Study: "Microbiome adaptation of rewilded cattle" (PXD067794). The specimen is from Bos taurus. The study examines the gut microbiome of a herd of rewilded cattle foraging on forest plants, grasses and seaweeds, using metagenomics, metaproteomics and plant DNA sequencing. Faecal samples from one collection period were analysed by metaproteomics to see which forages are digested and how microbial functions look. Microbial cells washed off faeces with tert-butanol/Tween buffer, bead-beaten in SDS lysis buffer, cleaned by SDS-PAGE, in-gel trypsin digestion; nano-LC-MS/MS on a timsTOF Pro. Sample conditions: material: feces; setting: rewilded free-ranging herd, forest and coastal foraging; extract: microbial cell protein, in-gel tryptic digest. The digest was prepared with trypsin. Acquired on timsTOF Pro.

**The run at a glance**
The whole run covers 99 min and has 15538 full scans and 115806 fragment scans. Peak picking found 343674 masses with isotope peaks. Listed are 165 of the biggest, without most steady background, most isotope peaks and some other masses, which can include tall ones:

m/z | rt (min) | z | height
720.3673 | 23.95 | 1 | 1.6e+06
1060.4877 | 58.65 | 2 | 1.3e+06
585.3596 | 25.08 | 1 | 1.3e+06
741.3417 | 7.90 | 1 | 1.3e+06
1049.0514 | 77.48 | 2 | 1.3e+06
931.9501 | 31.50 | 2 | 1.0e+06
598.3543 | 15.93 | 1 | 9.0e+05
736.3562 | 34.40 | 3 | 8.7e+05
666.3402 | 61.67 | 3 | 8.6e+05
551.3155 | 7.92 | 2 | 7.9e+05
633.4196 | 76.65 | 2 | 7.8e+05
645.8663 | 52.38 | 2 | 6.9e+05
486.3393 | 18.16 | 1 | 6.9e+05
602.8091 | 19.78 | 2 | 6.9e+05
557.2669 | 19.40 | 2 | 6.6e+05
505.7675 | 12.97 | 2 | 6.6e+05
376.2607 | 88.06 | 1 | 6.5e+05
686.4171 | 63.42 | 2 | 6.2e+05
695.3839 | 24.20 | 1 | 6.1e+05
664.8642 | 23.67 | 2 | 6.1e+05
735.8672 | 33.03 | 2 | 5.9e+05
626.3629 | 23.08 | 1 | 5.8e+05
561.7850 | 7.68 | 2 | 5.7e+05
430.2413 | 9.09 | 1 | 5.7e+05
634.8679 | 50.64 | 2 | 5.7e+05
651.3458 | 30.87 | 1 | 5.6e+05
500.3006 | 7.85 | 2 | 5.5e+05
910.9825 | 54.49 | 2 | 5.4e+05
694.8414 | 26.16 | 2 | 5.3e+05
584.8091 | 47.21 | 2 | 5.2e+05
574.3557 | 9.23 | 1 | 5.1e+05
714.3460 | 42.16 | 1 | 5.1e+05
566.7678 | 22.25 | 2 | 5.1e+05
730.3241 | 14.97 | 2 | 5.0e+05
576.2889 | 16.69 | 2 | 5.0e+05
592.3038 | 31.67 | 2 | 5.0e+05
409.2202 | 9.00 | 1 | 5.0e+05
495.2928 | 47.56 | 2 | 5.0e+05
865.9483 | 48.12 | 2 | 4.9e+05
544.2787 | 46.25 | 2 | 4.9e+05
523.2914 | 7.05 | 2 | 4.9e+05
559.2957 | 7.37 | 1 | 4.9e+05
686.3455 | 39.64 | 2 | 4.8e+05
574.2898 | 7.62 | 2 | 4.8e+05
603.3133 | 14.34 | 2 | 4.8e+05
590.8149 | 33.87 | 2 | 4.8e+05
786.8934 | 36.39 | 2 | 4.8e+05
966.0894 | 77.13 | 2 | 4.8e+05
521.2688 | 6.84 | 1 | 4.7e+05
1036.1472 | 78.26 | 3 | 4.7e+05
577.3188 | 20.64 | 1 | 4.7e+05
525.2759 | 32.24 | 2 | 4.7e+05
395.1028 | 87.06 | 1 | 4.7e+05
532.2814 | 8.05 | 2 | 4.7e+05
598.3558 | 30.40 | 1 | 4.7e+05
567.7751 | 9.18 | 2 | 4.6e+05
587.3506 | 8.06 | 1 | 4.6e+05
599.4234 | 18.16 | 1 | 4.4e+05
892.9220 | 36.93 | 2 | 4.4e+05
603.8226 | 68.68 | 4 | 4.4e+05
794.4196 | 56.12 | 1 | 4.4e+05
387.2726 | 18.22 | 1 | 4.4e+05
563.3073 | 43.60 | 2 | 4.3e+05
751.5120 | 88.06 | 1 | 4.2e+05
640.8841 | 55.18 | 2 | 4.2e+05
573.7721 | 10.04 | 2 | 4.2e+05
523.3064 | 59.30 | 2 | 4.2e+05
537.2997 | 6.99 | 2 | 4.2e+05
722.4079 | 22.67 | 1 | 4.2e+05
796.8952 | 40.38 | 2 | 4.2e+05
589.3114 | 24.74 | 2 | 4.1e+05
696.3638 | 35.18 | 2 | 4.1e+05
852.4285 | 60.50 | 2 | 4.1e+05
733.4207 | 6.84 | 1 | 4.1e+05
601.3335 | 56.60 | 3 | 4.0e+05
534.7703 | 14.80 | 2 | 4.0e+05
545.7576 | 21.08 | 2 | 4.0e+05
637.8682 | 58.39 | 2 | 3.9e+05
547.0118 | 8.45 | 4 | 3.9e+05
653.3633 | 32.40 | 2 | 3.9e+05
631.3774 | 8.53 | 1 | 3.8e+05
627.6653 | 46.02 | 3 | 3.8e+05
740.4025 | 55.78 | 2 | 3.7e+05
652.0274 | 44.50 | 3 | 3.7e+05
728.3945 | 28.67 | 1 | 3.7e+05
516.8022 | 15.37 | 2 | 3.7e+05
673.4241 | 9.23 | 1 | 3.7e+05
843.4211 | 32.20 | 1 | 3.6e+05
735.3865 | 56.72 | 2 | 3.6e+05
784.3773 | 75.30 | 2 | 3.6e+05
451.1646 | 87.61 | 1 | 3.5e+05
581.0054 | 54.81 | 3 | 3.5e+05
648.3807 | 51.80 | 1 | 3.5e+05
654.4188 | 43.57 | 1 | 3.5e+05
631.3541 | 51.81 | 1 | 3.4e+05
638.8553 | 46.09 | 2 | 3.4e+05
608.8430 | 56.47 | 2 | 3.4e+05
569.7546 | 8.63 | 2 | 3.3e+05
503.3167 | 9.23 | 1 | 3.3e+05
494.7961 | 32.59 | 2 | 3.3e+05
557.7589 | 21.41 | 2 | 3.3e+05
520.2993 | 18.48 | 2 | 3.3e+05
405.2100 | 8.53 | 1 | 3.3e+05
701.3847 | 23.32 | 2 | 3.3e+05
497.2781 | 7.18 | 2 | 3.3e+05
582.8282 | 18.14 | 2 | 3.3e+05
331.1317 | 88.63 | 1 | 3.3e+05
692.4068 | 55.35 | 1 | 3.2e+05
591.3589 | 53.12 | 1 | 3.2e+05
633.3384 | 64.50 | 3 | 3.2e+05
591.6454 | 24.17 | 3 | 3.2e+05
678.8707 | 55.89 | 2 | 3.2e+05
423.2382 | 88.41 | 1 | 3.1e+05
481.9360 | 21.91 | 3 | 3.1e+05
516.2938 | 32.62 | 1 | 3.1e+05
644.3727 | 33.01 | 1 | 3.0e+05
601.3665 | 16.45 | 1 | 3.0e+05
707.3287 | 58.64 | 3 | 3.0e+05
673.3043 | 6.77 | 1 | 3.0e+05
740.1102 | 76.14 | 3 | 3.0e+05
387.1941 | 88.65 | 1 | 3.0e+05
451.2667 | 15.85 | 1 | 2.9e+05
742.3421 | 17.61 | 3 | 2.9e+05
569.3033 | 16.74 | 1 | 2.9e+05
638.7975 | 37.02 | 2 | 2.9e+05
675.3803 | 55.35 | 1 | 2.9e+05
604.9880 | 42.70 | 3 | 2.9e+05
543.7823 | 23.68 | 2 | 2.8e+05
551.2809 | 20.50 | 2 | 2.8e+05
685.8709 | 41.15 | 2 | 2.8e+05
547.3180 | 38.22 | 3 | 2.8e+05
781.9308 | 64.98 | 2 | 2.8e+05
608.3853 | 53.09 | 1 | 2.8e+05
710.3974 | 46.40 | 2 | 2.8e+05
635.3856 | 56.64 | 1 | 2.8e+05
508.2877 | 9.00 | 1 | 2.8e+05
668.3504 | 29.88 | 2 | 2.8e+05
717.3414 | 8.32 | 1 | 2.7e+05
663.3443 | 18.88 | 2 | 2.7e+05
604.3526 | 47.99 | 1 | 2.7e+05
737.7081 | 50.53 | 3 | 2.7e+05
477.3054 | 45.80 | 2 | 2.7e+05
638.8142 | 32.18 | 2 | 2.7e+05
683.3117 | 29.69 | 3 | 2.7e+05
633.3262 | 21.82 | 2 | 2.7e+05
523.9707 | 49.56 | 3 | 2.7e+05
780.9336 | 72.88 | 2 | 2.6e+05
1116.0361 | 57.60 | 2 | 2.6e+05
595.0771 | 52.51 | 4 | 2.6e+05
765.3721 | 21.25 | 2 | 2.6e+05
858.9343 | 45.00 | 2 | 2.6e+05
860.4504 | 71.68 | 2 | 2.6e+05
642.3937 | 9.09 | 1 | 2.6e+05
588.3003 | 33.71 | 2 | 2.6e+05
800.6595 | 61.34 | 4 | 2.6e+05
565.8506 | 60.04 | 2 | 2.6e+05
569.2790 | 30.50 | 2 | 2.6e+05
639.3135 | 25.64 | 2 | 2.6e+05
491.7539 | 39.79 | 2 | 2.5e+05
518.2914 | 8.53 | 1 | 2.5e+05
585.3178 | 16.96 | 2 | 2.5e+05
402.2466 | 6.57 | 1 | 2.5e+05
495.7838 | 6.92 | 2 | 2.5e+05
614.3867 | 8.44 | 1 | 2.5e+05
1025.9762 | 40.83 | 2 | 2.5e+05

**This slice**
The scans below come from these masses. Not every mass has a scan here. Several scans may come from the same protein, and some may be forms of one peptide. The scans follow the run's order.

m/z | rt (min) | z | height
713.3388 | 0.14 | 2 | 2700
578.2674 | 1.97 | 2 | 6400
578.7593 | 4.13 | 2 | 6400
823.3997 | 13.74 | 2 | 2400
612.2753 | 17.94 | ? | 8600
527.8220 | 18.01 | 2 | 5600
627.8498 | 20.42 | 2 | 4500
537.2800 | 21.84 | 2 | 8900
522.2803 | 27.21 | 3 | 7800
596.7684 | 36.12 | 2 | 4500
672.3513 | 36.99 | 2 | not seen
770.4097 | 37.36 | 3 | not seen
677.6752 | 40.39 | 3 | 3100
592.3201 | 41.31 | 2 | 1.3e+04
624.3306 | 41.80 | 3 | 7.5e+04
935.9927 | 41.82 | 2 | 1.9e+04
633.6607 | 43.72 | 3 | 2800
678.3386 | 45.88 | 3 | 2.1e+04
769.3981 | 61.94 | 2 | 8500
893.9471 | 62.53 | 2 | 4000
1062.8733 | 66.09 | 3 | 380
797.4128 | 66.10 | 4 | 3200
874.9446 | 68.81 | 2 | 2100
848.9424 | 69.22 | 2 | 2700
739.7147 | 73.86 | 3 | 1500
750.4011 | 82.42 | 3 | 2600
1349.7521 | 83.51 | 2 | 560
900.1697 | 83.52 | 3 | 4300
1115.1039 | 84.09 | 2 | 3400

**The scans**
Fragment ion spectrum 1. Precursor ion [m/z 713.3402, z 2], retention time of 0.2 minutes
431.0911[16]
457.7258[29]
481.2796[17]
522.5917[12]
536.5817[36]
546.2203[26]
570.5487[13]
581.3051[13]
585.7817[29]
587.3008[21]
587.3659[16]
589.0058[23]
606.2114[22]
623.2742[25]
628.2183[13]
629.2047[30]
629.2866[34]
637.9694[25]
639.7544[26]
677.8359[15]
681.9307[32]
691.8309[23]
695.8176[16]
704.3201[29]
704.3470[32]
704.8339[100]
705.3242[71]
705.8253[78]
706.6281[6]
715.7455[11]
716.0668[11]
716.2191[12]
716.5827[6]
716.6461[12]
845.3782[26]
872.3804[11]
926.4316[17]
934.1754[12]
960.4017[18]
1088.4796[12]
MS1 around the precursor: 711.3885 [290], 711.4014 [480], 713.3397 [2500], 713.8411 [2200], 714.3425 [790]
Peak labels: 704.8339 [precursor-NH3²⁺] | 704.3470 [precursor-H2O²⁺] | 845.3782 [b7] | 960.4017 [b8] | 926.4316 [y7] | 581.3051 [y4]
Proposed sequence: NRQTESEDKYR
P(correct): 90%

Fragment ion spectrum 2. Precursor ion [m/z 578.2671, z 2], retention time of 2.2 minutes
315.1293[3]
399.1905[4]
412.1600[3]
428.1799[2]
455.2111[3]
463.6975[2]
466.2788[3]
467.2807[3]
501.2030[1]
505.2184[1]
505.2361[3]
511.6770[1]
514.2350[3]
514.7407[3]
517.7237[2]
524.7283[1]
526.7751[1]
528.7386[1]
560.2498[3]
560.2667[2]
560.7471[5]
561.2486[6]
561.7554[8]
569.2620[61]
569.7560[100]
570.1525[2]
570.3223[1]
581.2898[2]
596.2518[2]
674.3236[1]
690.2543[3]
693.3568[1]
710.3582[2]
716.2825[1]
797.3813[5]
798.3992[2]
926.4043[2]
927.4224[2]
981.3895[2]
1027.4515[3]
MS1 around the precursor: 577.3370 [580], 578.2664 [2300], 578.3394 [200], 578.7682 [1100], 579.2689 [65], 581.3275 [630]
Peak labels: 569.7560 [precursor-NH3²⁺] | 569.2620 [precursor-H2O²⁺] | 797.3813 [y6] | 399.1905 [y6²⁺] | 514.7407 [y8²⁺ iso1] | 514.2350 [y8²⁺] | 690.2543 [b6] | 466.2788 [y3] | 1027.4515 [y8] | 505.2361 [y8-H2O²⁺] | 926.4043 [y7] | 710.3582 [y5] | 581.2898 [y4] | 428.1799 [b4-H2O]
Proposed sequence: QTESEDKYR
P(correct): 95%

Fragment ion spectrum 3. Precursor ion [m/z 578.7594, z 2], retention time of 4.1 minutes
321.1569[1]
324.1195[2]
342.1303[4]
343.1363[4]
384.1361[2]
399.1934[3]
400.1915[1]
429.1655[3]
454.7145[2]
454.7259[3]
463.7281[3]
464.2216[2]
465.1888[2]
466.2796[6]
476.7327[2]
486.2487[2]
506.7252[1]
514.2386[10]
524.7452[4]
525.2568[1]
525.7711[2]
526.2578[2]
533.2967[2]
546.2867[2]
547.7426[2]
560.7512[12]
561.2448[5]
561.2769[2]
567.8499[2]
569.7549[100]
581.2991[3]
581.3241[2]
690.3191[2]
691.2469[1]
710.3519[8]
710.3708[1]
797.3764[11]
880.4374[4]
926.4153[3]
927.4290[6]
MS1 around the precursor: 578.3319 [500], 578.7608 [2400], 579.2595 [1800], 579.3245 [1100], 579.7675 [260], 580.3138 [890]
Relative to scan 2, this peptide measures about 0.98 Da heavier. The peaks in common include scan 2's y3, y4, y5, y6, y6²⁺, y7 and y8²⁺. Shifted by that mass: scan 2's b6 to 691.2469.
Peak labels: 569.7549 [precursor-H2O²⁺] | 797.3764 [y6] | 514.2386 [y8²⁺] | 710.3519 [y5] | 466.2796 [y3] | 342.1303 [b3-H2O] | 926.4153 [y7] | 581.2991 [y4] | 399.1934 [y6²⁺] | 429.1655 [b4-H2O] | 454.7145 [y7-H2O²⁺] | 691.2469 [b6] | 321.1569 [y2-NH3]
Proposed sequence: Q[Deamidated]TESEDKYR
P(correct): 98%

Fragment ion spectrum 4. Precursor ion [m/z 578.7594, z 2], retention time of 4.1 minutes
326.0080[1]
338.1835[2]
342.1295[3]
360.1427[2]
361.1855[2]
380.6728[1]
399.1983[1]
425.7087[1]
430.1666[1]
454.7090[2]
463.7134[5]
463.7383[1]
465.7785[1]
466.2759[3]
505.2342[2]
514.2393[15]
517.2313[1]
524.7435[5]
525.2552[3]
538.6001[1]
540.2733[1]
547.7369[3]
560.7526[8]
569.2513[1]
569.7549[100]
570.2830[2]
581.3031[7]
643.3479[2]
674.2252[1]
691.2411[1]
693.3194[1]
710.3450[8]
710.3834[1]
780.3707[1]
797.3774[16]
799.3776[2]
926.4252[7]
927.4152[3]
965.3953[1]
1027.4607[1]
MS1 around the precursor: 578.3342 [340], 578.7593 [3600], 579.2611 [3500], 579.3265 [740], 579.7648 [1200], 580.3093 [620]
Same precursor as scan 3 and at about the same time. Shared peaks include that scan's b6, y3, y4, y5, y6, y6²⁺, y7 and y8²⁺.
Peak labels: 569.7549 [precursor-H2O²⁺] | 797.3774 [y6] | 514.2393 [y8²⁺] | 710.3450 [y5] | 581.3031 [y4] | 926.4252 [y7] | 463.7134 [y7²⁺] | 342.1295 [b3-H2O] | 466.2759 [y3] | 454.7090 [y7-H2O²⁺] | 505.2342 [y8-H2O²⁺] | 338.1835 [y2] | 360.1427 [b3] | 691.2411 [b6] | 674.2252 [b6-NH3] | 1027.4607 [y8] | 399.1983 [y6²⁺] | 693.3194 [y5-NH3]
Proposed sequence: Q[Deamidated]TESEDKYR
P(correct): 99%

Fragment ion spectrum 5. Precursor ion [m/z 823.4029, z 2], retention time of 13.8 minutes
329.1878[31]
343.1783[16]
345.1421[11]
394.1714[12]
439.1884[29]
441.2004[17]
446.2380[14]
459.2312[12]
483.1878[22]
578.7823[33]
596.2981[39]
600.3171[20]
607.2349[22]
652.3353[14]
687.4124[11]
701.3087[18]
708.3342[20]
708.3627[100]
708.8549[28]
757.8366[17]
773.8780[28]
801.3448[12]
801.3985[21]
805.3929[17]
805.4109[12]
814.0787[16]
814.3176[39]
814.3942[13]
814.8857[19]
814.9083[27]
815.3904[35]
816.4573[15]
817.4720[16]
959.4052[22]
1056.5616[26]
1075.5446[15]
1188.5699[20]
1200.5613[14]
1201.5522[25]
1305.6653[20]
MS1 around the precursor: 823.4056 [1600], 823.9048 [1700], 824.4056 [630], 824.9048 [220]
Peak labels: 708.3627 [y12²⁺] | 815.3904 [precursor-NH3²⁺ iso1] | 959.4052 [b8] | 1188.5699 [y10] | 814.8857 [precursor-NH3²⁺] | 701.3087 [b6] | 441.2004 [b4-NH3] | 816.4573 [y7] | 446.2380 [y4] | 1200.5613 [b10] | 814.3942 [precursor-H2O²⁺] | 345.1421 [b3] | 687.4124 [y6]
Proposed sequence: TENLNEEEKLNNAK
P(correct): 99%

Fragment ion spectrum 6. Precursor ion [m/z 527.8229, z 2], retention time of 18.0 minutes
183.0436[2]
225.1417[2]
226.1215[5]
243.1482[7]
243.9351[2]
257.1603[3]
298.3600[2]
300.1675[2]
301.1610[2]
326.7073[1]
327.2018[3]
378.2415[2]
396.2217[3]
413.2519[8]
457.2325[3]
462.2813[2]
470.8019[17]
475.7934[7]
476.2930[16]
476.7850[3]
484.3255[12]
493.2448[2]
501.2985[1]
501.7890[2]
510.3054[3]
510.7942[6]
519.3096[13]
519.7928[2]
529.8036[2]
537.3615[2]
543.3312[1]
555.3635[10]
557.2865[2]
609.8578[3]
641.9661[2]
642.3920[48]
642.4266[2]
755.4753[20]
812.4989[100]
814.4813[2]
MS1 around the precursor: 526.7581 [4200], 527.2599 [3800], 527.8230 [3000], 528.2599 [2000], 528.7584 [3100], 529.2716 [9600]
Peak labels: 812.4989 [y8] | 642.3920 [y6] | 755.4753 [y7] | 470.8019 [y9²⁺] | 519.3096 [precursor-NH3²⁺] | 484.3255 [y4] | 555.3635 [y5] | 413.2519 [b4] | 243.1482 [b2] | 226.1215 [b2-NH3] | 396.2217 [b4-NH3] | 257.1603 [y2-NH3] | 300.1675 [b3] | 378.2415 [y7²⁺]
Proposed sequence: NKGLSAPIVR
P(correct): 99%

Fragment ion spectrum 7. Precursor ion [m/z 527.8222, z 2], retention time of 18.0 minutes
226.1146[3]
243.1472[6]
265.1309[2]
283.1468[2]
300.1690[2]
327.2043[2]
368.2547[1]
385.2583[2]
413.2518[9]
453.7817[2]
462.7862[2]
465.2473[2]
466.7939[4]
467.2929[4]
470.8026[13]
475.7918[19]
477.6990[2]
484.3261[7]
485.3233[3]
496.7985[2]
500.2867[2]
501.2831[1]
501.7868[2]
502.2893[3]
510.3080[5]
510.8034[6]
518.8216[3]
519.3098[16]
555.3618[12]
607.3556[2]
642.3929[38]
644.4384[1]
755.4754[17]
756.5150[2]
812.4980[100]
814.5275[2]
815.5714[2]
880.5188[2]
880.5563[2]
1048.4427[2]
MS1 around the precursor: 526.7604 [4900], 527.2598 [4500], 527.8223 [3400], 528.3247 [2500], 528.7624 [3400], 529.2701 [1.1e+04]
The same precursor as scan 6 and at about the same time. The peaks in common include that scan's b3, b4, y4, y5, y6, y7, y8 and y9²⁺.
Peak labels: 812.4980 [y8] | 642.3929 [y6] | 755.4754 [y7] | 519.3098 [precursor-NH3²⁺] | 470.8026 [y9²⁺] | 555.3618 [y5] | 413.2518 [b4] | 484.3261 [y4] | 243.1472 [b2] | 467.2929 [y4-NH3] | 518.8216 [precursor-H2O²⁺] | 226.1146 [b2-NH3] | 300.1690 [b3] | 500.2867 [b5] | 385.2583 [a4] | 880.5188 [b9]
Proposed sequence: NKGLSAPIVR
P(correct): 99%

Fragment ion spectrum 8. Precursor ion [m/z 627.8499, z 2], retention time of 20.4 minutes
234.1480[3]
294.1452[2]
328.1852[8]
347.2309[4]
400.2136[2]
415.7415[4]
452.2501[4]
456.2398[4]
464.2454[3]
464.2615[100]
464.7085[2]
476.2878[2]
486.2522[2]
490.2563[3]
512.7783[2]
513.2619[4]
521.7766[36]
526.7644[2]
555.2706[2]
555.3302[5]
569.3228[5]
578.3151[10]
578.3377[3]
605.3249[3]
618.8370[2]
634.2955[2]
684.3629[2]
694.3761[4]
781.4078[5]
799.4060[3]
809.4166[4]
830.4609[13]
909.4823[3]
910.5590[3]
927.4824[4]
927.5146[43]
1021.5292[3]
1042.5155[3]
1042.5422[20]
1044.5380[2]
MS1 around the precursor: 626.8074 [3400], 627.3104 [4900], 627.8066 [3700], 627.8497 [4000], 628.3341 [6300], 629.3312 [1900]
Peak labels: 464.2615 [y8²⁺] | 927.5146 [y8] | 521.7766 [y9²⁺] | 1042.5422 [y9] | 830.4609 [y7] | 578.3151 [y10²⁺] | 328.1852 [b3] | 694.3761 [int. PPKEEL] | 347.2309 [y3] | 513.2619 [y9-NH3²⁺] | 415.7415 [y7²⁺] | 452.2501 [int. PPKE] | 234.1480 [y2] | 605.3249 [y5] | 618.8370 [precursor-H2O²⁺] | 512.7783 [y9-H2O²⁺]
Proposed sequence: VLDPPKEELSK
P(correct): 99%

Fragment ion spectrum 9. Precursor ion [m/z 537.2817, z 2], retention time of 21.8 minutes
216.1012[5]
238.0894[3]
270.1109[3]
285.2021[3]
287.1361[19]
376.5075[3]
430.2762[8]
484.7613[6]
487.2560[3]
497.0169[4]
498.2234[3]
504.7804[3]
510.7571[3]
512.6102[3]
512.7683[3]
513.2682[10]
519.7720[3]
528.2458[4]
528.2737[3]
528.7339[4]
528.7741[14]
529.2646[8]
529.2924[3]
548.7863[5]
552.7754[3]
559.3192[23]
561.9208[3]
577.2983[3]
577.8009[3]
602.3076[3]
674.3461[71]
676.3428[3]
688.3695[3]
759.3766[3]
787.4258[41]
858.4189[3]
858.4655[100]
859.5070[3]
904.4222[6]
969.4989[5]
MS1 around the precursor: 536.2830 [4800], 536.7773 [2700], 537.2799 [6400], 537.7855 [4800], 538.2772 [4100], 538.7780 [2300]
Peak labels: 858.4655 [y8] | 674.3461 [y6] | 787.4258 [y7] | 559.3192 [y5] | 287.1361 [b3] | 528.7741 [precursor-NH3²⁺] | 430.2762 [y4] | 484.7613 [y9-H2O²⁺] | 969.4989 [y9-NH3] | 216.1012 [b2] | 498.2234 [b5-NH3] | 528.2737 [precursor-H2O²⁺] | 270.1109 [b3-NH3]
Proposed sequence: SQALDEAAIR
P(correct): 99%

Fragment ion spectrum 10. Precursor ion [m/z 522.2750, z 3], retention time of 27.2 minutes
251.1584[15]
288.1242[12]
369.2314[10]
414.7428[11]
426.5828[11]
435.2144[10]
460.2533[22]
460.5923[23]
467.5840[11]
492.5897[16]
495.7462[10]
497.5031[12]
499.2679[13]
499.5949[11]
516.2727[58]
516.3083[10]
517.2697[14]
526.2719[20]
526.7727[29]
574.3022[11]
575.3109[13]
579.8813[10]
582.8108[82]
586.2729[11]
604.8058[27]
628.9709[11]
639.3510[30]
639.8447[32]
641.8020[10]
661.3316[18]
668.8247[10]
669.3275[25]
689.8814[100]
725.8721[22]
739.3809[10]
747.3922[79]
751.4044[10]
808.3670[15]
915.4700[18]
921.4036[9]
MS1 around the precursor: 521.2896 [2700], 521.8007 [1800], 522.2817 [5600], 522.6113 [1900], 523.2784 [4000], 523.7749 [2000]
Peak labels: 689.8814 [y11²⁺] | 582.8108 [y9²⁺] | 747.3922 [y12²⁺] | 516.2727 [precursor-H2O³⁺] | 639.3510 [y10²⁺] | 460.5923 [y11³⁺ iso1] | 460.2533 [y11³⁺] | 526.2719 [y8²⁺] | 661.3316 [b11²⁺] | 517.2697 [y8-H2O²⁺] | 288.1242 [b3] | 574.3022 [y9-NH3²⁺] | 751.4044 [y6]
Proposed sequence: ADTILHYHQELPK
P(correct): 99%

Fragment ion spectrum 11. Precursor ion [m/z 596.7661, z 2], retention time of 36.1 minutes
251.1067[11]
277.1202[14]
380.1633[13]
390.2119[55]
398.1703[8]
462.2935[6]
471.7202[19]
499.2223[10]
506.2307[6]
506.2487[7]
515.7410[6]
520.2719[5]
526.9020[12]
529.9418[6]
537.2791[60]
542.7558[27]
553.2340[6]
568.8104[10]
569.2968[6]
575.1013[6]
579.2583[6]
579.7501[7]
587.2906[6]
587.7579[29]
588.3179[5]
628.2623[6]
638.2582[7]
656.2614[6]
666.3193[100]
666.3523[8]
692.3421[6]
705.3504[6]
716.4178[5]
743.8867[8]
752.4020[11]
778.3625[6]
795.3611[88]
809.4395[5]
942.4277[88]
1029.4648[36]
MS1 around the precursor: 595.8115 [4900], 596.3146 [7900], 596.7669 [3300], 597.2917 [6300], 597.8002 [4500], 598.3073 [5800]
Peak labels: 666.3193 [y5] | 795.3611 [y6] | 942.4277 [y7] | 537.2791 [y4] | 390.2119 [y3] | 1029.4648 [y8] | 587.7579 [precursor-H2O²⁺] | 471.7202 [y7²⁺] | 277.1202 [int. FE] | 380.1633 [b3-H2O] | 251.1067 [b2] | 398.1703 [b3] | 638.2582 [b5-H2O] | 506.2307 [y8-H2O²⁺] | 656.2614 [b5] | 628.2623 [a5] | 553.2340 [int. FEEF]
Proposed sequence: YSFEEFSQR
P(correct): 99%

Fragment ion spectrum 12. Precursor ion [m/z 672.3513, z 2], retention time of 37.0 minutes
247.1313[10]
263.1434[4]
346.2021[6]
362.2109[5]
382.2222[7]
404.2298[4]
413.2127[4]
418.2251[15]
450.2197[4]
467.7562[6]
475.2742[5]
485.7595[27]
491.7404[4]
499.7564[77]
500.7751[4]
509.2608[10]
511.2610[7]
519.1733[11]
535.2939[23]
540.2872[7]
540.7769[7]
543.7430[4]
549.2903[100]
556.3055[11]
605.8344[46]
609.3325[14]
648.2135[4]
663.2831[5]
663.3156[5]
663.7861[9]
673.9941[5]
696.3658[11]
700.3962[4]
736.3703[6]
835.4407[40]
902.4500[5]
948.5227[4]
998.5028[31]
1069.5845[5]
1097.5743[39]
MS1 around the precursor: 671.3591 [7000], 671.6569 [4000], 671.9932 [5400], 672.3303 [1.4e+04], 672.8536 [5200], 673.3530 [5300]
Peak labels: 549.2903 [b10²⁺] | 499.7564 [b9²⁺] | 605.8344 [b11²⁺] | 835.4407 [b8] | 1097.5743 [b10] | 998.5028 [b9] | 418.2251 [b8²⁺] | 247.1313 [y2] | 509.2608 [y4] | 540.7769 [b10-NH3²⁺] | 511.2610 [b5] | 382.2222 [b4] | 540.2872 [b10-H2O²⁺] | 736.3703 [b7] | 346.2021 [y3] | 1069.5845 [a10]
Proposed sequence: GPAREPQVYVLD
P(correct): 99%

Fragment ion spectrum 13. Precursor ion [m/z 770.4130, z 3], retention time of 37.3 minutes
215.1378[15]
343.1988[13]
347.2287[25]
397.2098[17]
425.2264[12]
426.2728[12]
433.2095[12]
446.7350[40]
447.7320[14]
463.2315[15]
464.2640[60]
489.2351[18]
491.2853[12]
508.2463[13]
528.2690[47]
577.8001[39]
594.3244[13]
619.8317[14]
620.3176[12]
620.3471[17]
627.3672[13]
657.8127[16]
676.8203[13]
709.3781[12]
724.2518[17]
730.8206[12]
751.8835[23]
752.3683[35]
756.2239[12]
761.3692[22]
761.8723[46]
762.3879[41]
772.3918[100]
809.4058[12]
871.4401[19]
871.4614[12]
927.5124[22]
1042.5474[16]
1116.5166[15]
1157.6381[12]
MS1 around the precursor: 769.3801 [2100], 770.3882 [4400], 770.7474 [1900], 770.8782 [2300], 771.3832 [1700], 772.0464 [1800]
Peak labels: 464.2640 [y8²⁺] | 528.2690 [b9²⁺] | 446.7350 [b8²⁺] | 577.8001 [b10²⁺] | 347.2287 [y3] | 927.5124 [y8] | 1042.5474 [y9] | 709.3781 [y12²⁺] | 871.4614 [y15²⁺]
Proposed sequence: [Carbamidomethyl]-GPAREPQVYVLDPPKEELSK
P(correct): 40%

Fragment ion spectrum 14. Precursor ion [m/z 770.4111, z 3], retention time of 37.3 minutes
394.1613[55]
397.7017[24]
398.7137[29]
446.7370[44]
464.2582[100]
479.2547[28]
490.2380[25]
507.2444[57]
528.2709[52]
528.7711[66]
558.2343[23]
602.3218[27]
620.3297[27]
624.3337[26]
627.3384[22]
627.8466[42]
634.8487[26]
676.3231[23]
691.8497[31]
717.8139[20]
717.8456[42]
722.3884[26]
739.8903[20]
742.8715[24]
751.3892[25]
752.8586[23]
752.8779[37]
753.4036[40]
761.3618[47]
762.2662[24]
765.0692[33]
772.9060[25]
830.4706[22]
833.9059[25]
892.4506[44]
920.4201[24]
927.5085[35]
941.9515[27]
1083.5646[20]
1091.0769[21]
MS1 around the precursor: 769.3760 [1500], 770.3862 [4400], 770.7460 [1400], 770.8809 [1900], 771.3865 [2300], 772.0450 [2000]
Peak labels: 464.2582 [y8²⁺] | 528.7711 [b9²⁺ iso1] | 528.2709 [b9²⁺] | 892.4506 [b8] | 446.7370 [b8²⁺] | 627.8466 [y11²⁺] | 927.5085 [y8] | 691.8497 [b12²⁺] | 830.4706 [y7]
Proposed sequence: [Carbamidomethyl]-GPAREPQVYVLDPPKEELSK
P(correct): 30%

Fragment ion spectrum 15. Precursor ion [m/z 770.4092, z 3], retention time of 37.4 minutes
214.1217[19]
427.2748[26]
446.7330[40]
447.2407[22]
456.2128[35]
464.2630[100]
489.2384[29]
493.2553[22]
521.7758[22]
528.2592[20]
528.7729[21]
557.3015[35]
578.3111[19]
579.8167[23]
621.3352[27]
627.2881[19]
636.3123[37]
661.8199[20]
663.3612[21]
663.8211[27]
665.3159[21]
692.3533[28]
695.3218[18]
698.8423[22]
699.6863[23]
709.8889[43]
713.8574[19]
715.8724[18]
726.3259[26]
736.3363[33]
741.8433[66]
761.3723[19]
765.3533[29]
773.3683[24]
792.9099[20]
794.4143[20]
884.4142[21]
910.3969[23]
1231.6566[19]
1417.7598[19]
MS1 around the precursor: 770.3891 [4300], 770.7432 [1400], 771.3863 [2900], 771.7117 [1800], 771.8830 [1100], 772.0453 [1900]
Peak labels: 464.2630 [y8²⁺] | 446.7330 [b8²⁺] | 521.7758 [y9²⁺] | 528.2592 [b9²⁺] | 1417.7598 [y12] | 578.3111 [y10²⁺]
Proposed sequence: [Carbamidomethyl]-GPAREPQVYVLDPPKEELSK
P(correct): 40%

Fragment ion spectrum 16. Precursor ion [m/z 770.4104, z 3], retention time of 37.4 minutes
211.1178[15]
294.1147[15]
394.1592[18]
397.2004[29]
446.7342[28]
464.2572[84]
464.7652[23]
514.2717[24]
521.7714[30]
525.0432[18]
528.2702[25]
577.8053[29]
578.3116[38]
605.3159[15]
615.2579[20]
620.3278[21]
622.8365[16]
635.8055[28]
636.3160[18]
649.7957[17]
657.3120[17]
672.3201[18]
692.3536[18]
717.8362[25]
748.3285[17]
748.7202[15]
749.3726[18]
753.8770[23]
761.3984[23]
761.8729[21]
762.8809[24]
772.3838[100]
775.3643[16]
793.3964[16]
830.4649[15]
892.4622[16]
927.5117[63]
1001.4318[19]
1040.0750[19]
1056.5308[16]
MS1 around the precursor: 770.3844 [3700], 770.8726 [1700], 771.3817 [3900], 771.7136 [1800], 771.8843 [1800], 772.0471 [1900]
Peak labels: 464.2572 [y8²⁺] | 927.5117 [y8] | 578.3116 [y10²⁺] | 521.7714 [y9²⁺] | 397.2004 [b7²⁺] | 577.8053 [b10²⁺] | 446.7342 [b8²⁺] | 528.2702 [b9²⁺] | 793.3964 [b7] | 892.4622 [b8] | 211.1178 [b4-H2O²⁺] | 605.3159 [y5] | 830.4649 [y7]
Proposed sequence: [Carbamidomethyl]-GPAREPQVYVLDPPKEELSK
P(correct): 35%

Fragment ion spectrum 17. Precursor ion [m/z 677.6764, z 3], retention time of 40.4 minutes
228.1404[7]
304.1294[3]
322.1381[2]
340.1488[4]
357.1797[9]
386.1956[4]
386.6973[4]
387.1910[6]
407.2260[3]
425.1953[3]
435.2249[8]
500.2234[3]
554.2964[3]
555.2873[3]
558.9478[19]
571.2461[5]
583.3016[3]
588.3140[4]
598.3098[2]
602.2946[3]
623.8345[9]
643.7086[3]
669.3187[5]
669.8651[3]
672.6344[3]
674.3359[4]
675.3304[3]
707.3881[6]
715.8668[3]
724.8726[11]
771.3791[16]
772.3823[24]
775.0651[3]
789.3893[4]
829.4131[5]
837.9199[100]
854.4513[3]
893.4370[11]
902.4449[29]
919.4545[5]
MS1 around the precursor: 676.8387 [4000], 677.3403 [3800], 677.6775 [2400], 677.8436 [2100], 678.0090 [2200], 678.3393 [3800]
Peak labels: 837.9199 [y15²⁺] | 902.4449 [y16²⁺] | 558.9478 [y15³⁺] | 893.4370 [y16-H2O²⁺] | 724.8726 [y13²⁺] | 623.8345 [y12²⁺] | 357.1797 [b3] | 829.4131 [y15-NH3²⁺] | 588.3140 [y11²⁺] | 340.1488 [b3-NH3] | 789.3893 [y14²⁺] | 715.8668 [y13-H2O²⁺]
Proposed sequence: NLEPEW[Oxidation]AAAATEVKEQTK
P(correct): 40%

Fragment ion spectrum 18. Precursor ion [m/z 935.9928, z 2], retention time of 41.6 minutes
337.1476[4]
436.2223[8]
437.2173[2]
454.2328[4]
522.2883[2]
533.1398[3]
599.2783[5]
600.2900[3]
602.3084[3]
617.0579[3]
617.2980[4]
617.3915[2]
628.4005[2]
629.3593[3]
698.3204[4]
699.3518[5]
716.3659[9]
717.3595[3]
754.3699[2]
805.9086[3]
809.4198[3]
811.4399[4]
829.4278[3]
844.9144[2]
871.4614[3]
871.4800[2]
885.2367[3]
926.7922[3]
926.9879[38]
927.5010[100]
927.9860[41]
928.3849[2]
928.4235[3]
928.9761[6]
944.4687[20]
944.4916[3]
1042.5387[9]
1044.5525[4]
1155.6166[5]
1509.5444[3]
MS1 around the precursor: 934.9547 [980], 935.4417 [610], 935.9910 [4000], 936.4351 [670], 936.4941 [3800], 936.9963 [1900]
Relative to scan 8, the neutral mass is about 616.29 Da heavier. Recurring here: scan 8's y8 and y9. Shifted by that mass: that scan's b3 to 944.4687 (b8 here).
Peak labels: 927.5010 [y8] | 926.9879 [precursor-H2O²⁺] | 944.4687 [b8] | 716.3659 [b6] | 1042.5387 [y9] | 436.2223 [b4-H2O] | 1155.6166 [y10] | 599.2783 [b5-H2O] | 454.2328 [b4] | 811.4399 [b7-H2O] | 337.1476 [b3-H2O] | 617.2980 [b5] | 754.3699 [b13-NH3²⁺] | 871.4800 [y15²⁺]
Proposed sequence: EPQVYVLDPPKEELSK
P(correct): 90%

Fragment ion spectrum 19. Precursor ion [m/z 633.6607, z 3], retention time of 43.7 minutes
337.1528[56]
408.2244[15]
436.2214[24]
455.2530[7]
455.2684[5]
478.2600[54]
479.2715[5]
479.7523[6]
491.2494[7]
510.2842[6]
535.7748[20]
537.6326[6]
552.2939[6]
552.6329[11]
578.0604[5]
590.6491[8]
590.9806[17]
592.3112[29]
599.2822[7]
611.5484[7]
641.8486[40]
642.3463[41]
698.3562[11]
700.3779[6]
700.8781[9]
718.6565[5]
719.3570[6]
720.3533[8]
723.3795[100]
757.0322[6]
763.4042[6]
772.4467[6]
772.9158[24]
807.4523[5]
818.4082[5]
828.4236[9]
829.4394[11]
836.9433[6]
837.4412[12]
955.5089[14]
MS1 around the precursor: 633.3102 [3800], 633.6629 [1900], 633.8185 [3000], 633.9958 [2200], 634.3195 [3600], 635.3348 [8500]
Peak labels: 723.3795 [y12²⁺] | 337.1528 [b3-H2O] | 478.2600 [y8²⁺] | 642.3463 [y11²⁺ iso1] | 641.8486 [y11²⁺] | 592.3112 [y10²⁺] | 436.2214 [b4-H2O] | 772.9158 [y13²⁺] | 535.7748 [y9²⁺] | 955.5089 [y8] | 837.4412 [y14²⁺ iso1] | 829.4394 [b7] | 698.3562 [b12²⁺] | 828.4236 [y14-NH3²⁺] | 590.6491 [y15³⁺] | 599.2822 [b5-H2O] | 491.2494 [int. YVLD] | 836.9433 [y14²⁺]
Proposed sequence: EPQVYVLDPPKEELS[Formyl]K
P(correct): 70%

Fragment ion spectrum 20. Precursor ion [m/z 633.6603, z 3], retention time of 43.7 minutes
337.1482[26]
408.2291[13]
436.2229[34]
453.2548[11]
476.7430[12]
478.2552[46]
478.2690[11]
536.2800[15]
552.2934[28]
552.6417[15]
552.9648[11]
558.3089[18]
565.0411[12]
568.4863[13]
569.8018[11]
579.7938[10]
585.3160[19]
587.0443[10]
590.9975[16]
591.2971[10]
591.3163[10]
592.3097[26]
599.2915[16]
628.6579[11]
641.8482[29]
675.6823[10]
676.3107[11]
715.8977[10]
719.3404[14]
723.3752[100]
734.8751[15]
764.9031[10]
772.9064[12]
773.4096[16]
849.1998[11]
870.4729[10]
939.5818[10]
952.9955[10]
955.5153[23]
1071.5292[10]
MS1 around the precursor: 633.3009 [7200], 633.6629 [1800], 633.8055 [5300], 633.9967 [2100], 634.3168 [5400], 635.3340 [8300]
Peak labels: 723.3752 [y12²⁺] | 478.2552 [y8²⁺] | 436.2229 [b4-H2O] | 641.8482 [y11²⁺] | 337.1482 [b3-H2O] | 592.3097 [y10²⁺] | 955.5153 [y8] | 773.4096 [y13²⁺ iso1] | 772.9064 [y13²⁺]
Proposed sequence: EPQVYVLDPPKEELS[Formyl]K
P(correct): 40%

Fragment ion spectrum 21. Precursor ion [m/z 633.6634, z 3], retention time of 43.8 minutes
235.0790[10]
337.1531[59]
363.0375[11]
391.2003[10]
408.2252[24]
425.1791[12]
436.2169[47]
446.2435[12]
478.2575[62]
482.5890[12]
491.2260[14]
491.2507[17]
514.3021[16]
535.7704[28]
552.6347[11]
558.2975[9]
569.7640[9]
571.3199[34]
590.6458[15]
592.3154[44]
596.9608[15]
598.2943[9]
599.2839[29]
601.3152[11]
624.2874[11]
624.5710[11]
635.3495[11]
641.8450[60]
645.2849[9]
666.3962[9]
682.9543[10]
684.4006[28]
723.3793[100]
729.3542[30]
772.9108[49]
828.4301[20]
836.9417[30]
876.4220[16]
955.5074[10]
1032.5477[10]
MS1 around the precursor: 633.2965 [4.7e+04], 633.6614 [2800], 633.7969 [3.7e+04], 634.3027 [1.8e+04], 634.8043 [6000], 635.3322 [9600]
Peak labels: 723.3793 [y12²⁺] | 478.2575 [y8²⁺] | 641.8450 [y11²⁺] | 337.1531 [b3-H2O] | 772.9108 [y13²⁺] | 436.2169 [b4-H2O] | 592.3154 [y10²⁺] | 836.9417 [y14²⁺] | 599.2839 [b5-H2O] | 535.7704 [y9²⁺] | 828.4301 [y14-NH3²⁺] | 491.2507 [int. YVLD] | 590.6458 [y15³⁺] | 955.5074 [y8] | 558.2975 [y14³⁺]
Proposed sequence: EPQVYVLDPPKEELS[Formyl]K
P(correct): 40%

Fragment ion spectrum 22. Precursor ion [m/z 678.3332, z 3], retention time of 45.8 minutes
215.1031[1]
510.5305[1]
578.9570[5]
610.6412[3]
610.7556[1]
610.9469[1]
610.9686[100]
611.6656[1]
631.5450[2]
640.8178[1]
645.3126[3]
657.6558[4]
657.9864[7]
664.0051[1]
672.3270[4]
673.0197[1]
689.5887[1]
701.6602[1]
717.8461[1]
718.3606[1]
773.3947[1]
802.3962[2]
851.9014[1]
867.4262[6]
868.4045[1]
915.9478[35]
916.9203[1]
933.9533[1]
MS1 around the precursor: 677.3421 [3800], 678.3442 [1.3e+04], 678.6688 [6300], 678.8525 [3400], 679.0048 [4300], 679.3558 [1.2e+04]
Peak labels: none
Proposed sequence: unidentified

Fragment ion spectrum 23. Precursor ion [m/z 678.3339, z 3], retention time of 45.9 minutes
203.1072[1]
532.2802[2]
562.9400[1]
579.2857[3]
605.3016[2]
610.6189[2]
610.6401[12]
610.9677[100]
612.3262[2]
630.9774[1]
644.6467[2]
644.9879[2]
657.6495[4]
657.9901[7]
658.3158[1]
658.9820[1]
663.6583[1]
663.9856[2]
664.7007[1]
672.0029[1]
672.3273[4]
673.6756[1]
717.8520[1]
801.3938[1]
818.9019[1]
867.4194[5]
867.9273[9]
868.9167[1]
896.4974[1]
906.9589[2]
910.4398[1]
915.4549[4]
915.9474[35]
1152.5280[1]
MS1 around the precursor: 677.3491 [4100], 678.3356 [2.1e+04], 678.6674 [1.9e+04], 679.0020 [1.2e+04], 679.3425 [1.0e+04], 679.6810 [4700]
Peak labels: 610.9677 [y15³⁺] | 915.9474 [y15²⁺] | 867.9273 [y14²⁺ iso1] | 867.4194 [y14²⁺] | 672.3273 [precursor-H2O³⁺] | 532.2802 [y8²⁺] | 906.9589 [y15-H2O²⁺] | 644.6467 [y16³⁺] | 818.9019 [b14²⁺]
Proposed sequence: TTPPQ[Deamidated]LDTDRSYFLYSK
P(correct): 80%

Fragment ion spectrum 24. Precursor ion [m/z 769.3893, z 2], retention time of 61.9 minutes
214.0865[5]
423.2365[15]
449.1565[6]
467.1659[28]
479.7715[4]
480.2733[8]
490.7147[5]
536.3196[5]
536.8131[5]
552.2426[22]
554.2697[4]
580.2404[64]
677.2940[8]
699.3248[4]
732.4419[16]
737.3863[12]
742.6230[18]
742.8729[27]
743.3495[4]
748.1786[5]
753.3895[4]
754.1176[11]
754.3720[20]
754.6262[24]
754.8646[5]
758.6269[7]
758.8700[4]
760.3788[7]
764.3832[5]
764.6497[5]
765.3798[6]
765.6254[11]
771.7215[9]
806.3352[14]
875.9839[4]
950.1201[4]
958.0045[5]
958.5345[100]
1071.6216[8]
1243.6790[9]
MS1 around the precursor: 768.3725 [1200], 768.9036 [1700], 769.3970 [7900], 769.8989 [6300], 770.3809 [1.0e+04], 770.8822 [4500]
Peak labels: 958.5345 [y8] | 580.2404 [b5] | 467.1659 [b4] | 732.4419 [y6] | 423.2365 [y3] | 806.3352 [b7] | 737.3863 [precursor-CH4SO²⁺] | 1243.6790 [y11] | 677.2940 [b6] | 1071.6216 [y9] | 760.3788 [precursor-H2O²⁺] | 449.1565 [b4-H2O] | 536.3196 [y4] | 479.7715 [y8²⁺]
Proposed sequence: FM[Oxidation]GDLPEPVLFTR
P(correct): 99%

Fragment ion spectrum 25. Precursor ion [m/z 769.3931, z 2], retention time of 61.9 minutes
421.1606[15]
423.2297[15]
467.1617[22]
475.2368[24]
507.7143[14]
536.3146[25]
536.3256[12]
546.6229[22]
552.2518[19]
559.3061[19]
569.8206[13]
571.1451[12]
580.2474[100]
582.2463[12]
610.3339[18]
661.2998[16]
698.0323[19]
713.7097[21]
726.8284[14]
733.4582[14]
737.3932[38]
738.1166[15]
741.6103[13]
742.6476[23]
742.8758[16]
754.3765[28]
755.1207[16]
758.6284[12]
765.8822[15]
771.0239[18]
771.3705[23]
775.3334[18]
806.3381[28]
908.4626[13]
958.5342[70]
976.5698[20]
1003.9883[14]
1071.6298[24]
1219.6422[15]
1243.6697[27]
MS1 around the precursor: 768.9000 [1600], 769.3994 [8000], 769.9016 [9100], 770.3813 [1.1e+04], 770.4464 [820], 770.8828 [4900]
Same precursor as scan 24 and at about the same time. The peaks in common include that scan's b4, b5, b7, y3, y4, y8, y9 and y11.
Peak labels: 580.2474 [b5] | 958.5342 [y8] | 737.3932 [precursor-CH4SO²⁺] | 806.3381 [b7] | 1243.6697 [y11] | 536.3146 [y4] | 1071.6298 [y9] | 467.1617 [b4] | 552.2518 [a5] | 423.2297 [y3]
Proposed sequence: FM[Oxidation]GDLPEPVLFTR
P(correct): 99%

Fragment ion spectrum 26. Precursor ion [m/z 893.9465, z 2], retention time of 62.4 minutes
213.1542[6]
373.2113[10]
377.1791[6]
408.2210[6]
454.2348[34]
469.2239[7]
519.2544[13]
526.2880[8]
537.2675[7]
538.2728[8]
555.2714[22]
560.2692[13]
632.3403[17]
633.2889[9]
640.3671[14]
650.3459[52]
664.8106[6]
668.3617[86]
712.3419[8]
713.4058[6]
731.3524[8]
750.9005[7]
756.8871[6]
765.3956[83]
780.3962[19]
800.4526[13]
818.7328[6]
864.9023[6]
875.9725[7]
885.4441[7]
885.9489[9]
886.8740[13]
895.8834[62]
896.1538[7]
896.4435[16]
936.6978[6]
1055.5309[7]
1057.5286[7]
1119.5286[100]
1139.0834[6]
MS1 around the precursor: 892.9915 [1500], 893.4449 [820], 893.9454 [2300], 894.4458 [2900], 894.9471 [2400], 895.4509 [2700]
Peak labels: 1119.5286 [y8] | 668.3617 [b7] | 765.3956 [y12²⁺] | 650.3459 [b7-H2O] | 454.2348 [b5] | 555.2714 [b6] | 640.3671 [a7] | 560.2692 [y8²⁺] | 731.3524 [y5] | 537.2675 [b6-H2O] | 1055.5309 [y8-CH4SO] | 469.2239 [y3] | 756.8871 [y12-NH3²⁺]
Proposed sequence: EGAPVTIPYQVYFM[Oxidation]R
P(correct): 90%

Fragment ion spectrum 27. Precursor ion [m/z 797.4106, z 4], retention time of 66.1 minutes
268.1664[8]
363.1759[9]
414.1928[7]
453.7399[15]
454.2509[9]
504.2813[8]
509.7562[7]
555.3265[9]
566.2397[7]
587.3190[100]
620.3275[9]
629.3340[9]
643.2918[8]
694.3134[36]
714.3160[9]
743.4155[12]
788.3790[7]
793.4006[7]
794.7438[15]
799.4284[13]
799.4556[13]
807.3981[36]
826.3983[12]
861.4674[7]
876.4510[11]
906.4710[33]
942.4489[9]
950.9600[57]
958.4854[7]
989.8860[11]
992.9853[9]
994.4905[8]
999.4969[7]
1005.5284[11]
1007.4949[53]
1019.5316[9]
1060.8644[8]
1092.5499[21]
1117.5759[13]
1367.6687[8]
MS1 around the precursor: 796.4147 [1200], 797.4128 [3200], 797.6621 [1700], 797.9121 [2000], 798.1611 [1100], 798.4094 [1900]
Peak labels: 587.3190 [y11²⁺] | 950.9600 [b17²⁺] | 1007.4949 [b18²⁺] | 694.3134 [y6] | 807.3981 [y7] | 906.4710 [y8] | 453.7399 [y8²⁺] | 1117.5759 [b9] | 1005.5284 [y9] | 942.4489 [b17-NH3²⁺] | 268.1664 [int. VAP] | 793.4006 [b14²⁺] | 509.7562 [b8²⁺]
Proposed sequence: AYYHLLEQVAPKGDEEGIPAVVIDM[Oxidation]SGLR
P(correct): 90%

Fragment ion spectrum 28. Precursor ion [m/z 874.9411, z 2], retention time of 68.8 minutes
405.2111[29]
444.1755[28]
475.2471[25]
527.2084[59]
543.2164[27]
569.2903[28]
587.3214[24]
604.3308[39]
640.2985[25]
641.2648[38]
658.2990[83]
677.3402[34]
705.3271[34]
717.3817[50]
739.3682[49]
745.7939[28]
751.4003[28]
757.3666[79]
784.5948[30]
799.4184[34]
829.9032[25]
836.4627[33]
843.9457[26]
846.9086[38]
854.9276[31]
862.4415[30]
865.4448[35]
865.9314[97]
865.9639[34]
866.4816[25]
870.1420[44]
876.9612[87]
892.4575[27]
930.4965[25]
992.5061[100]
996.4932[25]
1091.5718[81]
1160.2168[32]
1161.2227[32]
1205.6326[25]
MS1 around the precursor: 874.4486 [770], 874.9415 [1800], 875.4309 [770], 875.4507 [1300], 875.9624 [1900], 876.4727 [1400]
Peak labels: 992.5061 [y8] | 865.9314 [precursor-H2O²⁺] | 658.2990 [b6] | 1091.5718 [y9] | 757.3666 [b7] | 527.2084 [b5-H2O] | 739.3682 [b7-H2O] | 604.3308 [y5] | 444.1755 [b4] | 640.2985 [b6-H2O]
Proposed sequence: VNDDTIVSW[Oxidation]VNETLK
P(correct): 40%

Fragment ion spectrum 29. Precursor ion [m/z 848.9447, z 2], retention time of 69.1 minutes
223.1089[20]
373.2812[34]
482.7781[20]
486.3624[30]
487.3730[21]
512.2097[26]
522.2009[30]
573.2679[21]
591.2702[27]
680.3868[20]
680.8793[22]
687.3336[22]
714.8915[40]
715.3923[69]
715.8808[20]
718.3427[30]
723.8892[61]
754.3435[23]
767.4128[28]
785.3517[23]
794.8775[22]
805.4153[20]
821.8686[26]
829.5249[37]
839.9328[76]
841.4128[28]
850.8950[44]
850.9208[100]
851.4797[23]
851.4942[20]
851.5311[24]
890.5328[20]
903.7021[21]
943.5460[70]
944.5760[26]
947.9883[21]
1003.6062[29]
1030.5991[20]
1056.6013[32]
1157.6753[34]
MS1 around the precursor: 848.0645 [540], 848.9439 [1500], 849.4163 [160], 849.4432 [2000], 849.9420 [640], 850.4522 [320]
Peak labels: 839.9328 [precursor-H2O²⁺] | 943.5460 [y8] | 715.3923 [y12-NH3²⁺] | 723.8892 [y12²⁺] | 714.8915 [y12-H2O²⁺] | 1157.6753 [y10] | 373.2812 [y3] | 486.3624 [y4] | 522.2009 [b4-H2O] | 767.4128 [y13²⁺] | 754.3435 [b6] | 223.1089 [a2] | 680.3868 [y11²⁺]
Proposed sequence: YSSW[Oxidation]TLDNDILLIK
P(correct): 85%

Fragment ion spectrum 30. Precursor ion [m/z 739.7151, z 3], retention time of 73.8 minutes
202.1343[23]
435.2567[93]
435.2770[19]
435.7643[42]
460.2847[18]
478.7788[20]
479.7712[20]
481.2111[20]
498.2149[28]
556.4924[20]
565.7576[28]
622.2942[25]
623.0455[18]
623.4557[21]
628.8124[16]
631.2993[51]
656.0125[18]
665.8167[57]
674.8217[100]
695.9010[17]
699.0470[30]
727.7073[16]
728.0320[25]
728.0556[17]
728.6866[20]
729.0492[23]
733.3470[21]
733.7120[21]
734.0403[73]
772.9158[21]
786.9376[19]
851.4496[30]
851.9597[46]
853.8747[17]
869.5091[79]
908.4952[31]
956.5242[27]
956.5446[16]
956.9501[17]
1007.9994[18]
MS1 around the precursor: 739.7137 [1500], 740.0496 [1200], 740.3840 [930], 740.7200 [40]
Peak labels: 674.8217 [b12²⁺] | 435.2567 [y7²⁺] | 869.5091 [y7] | 734.0403 [precursor-NH3³⁺] | 665.8167 [b12-H2O²⁺] | 631.2993 [b11²⁺] | 851.4496 [y14²⁺] | 498.2149 [b5-H2O] | 565.7576 [b10-H2O²⁺] | 622.2942 [b11-H2O²⁺] | 733.7120 [precursor-H2O³⁺] | 478.7788 [y8²⁺] | 786.9376 [y13²⁺] | 956.9501 [b17-NH3²⁺] | 956.5446 [y8]
Proposed sequence: EGESLEDLM[Oxidation]KLSPEELLLR
P(correct): 60%

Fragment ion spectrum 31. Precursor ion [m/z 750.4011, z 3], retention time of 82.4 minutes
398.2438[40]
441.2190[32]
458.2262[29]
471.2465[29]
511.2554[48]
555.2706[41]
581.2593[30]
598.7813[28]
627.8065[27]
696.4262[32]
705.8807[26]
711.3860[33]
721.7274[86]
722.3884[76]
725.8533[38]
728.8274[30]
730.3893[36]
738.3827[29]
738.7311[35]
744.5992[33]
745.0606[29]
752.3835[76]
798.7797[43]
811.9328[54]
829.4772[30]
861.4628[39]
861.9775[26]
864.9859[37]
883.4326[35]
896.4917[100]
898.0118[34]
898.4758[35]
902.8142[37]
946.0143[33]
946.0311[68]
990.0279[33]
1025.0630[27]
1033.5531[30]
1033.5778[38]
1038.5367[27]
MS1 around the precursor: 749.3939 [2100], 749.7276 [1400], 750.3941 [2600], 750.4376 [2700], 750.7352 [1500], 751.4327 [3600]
Peak labels: 896.4917 [y16²⁺] | 511.2554 [b6-H2O] | 946.0143 [y17²⁺] | 711.3860 [y12²⁺] | 458.2262 [b5]
Proposed sequence: SPSSVAVAELVAM[Oxidation]FLEGLKER
P(correct): 60%

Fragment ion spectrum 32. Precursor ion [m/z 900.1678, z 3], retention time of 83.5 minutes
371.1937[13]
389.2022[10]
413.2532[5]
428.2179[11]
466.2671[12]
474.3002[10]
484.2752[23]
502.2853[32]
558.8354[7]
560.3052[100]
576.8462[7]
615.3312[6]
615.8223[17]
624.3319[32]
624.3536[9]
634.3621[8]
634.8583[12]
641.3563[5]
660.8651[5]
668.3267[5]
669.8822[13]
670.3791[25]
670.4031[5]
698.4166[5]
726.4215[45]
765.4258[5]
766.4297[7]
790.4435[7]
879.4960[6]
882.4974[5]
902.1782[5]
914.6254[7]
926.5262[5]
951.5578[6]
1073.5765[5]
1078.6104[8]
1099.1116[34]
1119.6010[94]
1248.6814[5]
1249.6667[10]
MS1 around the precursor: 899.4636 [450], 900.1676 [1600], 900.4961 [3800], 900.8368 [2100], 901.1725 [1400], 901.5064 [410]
Peak labels: 560.3052 [y10²⁺] | 1119.6010 [y10] | 1099.1116 [y20²⁺] | 502.2853 [b5] | 624.3319 [y11²⁺] | 484.2752 [b5-H2O] | 615.8223 [y11-NH3²⁺] | 371.1937 [b4-H2O] | 389.2022 [b4] | 1249.6667 [y23²⁺] | 615.3312 [y11-H2O²⁺] | 765.4258 [y6] | 698.4166 [b7] | 926.5262 [b9]
Proposed sequence: ISTSLPVLDLIDAIQPGSINYDLLK
P(correct): 90%

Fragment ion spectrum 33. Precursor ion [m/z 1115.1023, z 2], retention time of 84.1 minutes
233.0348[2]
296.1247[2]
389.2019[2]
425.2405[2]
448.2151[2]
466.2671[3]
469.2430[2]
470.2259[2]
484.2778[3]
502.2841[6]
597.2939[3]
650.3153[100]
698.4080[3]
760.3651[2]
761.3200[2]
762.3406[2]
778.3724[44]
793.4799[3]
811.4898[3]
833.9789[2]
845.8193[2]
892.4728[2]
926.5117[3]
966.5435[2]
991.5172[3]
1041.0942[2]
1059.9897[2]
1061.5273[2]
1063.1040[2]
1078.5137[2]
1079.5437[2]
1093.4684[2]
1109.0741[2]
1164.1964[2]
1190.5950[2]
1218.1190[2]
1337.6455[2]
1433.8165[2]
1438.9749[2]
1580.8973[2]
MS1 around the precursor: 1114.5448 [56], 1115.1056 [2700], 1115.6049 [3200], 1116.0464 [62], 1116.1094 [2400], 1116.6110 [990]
Compared with scan 32, the neutral mass is about 469.29 Da lighter. The peaks in common include that scan's b4, b5, b7 and b9. Moved by the same mass: that scan's y10 to 650.3153 (y6 here).
Peak labels: 650.3153 [y6] | 778.3724 [y7] | 502.2841 [b5] | 926.5117 [b9] | 811.4898 [b8] | 793.4799 [b8-H2O] | 698.4080 [b7] | 484.2778 [b5-H2O] | 389.2019 [b4] | 296.1247 [y2] | 1190.5950 [y11] | 760.3651 [y7-H2O] | 1433.8165 [b14-H2O] | 425.2405 [int. PVLD]
Proposed sequence: ISTSLPVLDLIDAIQPGSINY
P(correct): 90%

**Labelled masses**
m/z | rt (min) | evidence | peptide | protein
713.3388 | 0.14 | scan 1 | NRQTESEDKYR | Ig-like domain-containing protein (A0AAA9T0J6)
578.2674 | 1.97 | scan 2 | QTESEDKYR | Ig-like domain-containing protein (A0AAA9T0J6)
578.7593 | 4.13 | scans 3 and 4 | Q[Deamidated]TESEDKYR | Ig-like domain-containing protein (A0AAA9T0J6)
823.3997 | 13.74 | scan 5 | TENLNEEEKLNNAK | LCP1
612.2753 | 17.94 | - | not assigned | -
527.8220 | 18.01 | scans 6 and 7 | NKGLSAPIVR | Ig-like domain-containing protein (A0AAA9T0J6)
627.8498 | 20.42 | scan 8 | VLDPPKEELSK | Ig-like domain-containing protein (A0AAA9T0J6)
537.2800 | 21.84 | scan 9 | SQALDEAAIR | MYO7B
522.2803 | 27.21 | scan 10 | ADTILHYHQELPK | MYO7B
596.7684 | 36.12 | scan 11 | YSFEEFSQR | MYO7B
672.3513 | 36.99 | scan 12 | GPAREPQVYVLD | Ig-like domain-containing protein (A0AAA9T0J6)
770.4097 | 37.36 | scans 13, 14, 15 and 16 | [Carbamidomethyl]-GPAREPQVYVLDPPKEELSK (only a guess) | Ig-like domain-containing protein (A0AAA9T0J6), if the peptide is right
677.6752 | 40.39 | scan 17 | NLEPEW[Oxidation]AAAATEVKEQTK (only a guess) | PDIA6, if the peptide is right
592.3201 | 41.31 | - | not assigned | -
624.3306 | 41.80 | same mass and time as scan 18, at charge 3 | EPQVYVLDPPKEELSK | Ig-like domain-containing protein (A0AAA9T0J6)
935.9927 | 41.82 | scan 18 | EPQVYVLDPPKEELSK | Ig-like domain-containing protein (A0AAA9T0J6)
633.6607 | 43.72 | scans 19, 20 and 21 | EPQVYVLDPPKEELS[Formyl]K (uncertain) | Ig-like domain-containing protein (A0AAA9T0J6), if the peptide is right
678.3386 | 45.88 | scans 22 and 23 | TTPPQ[Deamidated]LDTDRSYFLYSK (uncertain) | Ig-like domain-containing protein (A0AAA9T0J6), if the peptide is right
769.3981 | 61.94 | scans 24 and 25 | FM[Oxidation]GDLPEPVLFTR | MYO7B
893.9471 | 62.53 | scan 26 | EGAPVTIPYQVYFM[Oxidation]R | MYO7B
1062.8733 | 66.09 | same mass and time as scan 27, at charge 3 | AYYHLLEQVAPKGDEEGIPAVVIDM[Oxidation]SGLR | LCP1
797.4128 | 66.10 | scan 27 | AYYHLLEQVAPKGDEEGIPAVVIDM[Oxidation]SGLR | LCP1
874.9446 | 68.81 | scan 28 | VNDDTIVSW[Oxidation]VNETLK (only a guess) | LCP1, if the peptide is right
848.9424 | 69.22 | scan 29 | YSSW[Oxidation]TLDNDILLIK | Anionic trypsin (Q29463)
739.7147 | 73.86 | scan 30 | EGESLEDLM[Oxidation]KLSPEELLLR (uncertain) | LCP1, if the peptide is right
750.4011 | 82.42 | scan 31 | SPSSVAVAELVAM[Oxidation]FLEGLKER (uncertain) | MYO7B, if the peptide is right
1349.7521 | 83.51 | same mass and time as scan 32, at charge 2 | ISTSLPVLDLIDAIQPGSINYDLLK | LCP1
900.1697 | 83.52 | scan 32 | ISTSLPVLDLIDAIQPGSINYDLLK | LCP1
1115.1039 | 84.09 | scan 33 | ISTSLPVLDLIDAIQPGSINY | LCP1

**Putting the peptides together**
- Scans 1, 2, 3, 4, 6, 7, 8, 12 and 18: 6 peptides of Ig-like domain-containing protein (A0AAA9T0J6). These scans cover residues 170-179, 186-205 and 229-239 of its 364 residues. Scans 13, 14, 15, 16, 19, 20, 21 and 23 may belong here too.
- Scans 5, 27, 32 and 33: 4 peptides of Lymphocyte cytosolic protein 1 (LCP1, F1MYX5). These scans cover residues 302-330 and 550-588 of its 631 residues. Scans 28 and 30 may belong here too.
- Scans 9, 10, 11, 24, 25 and 26: 5 peptides of Unconventional myosin-VIIb (MYO7B, A0AAA9T0J5). These scans cover residues 695-703, 760-769, 1017-1029, 1902-1916 and 1930-1942 of its 2143 residues. Scan 31 may belong here too.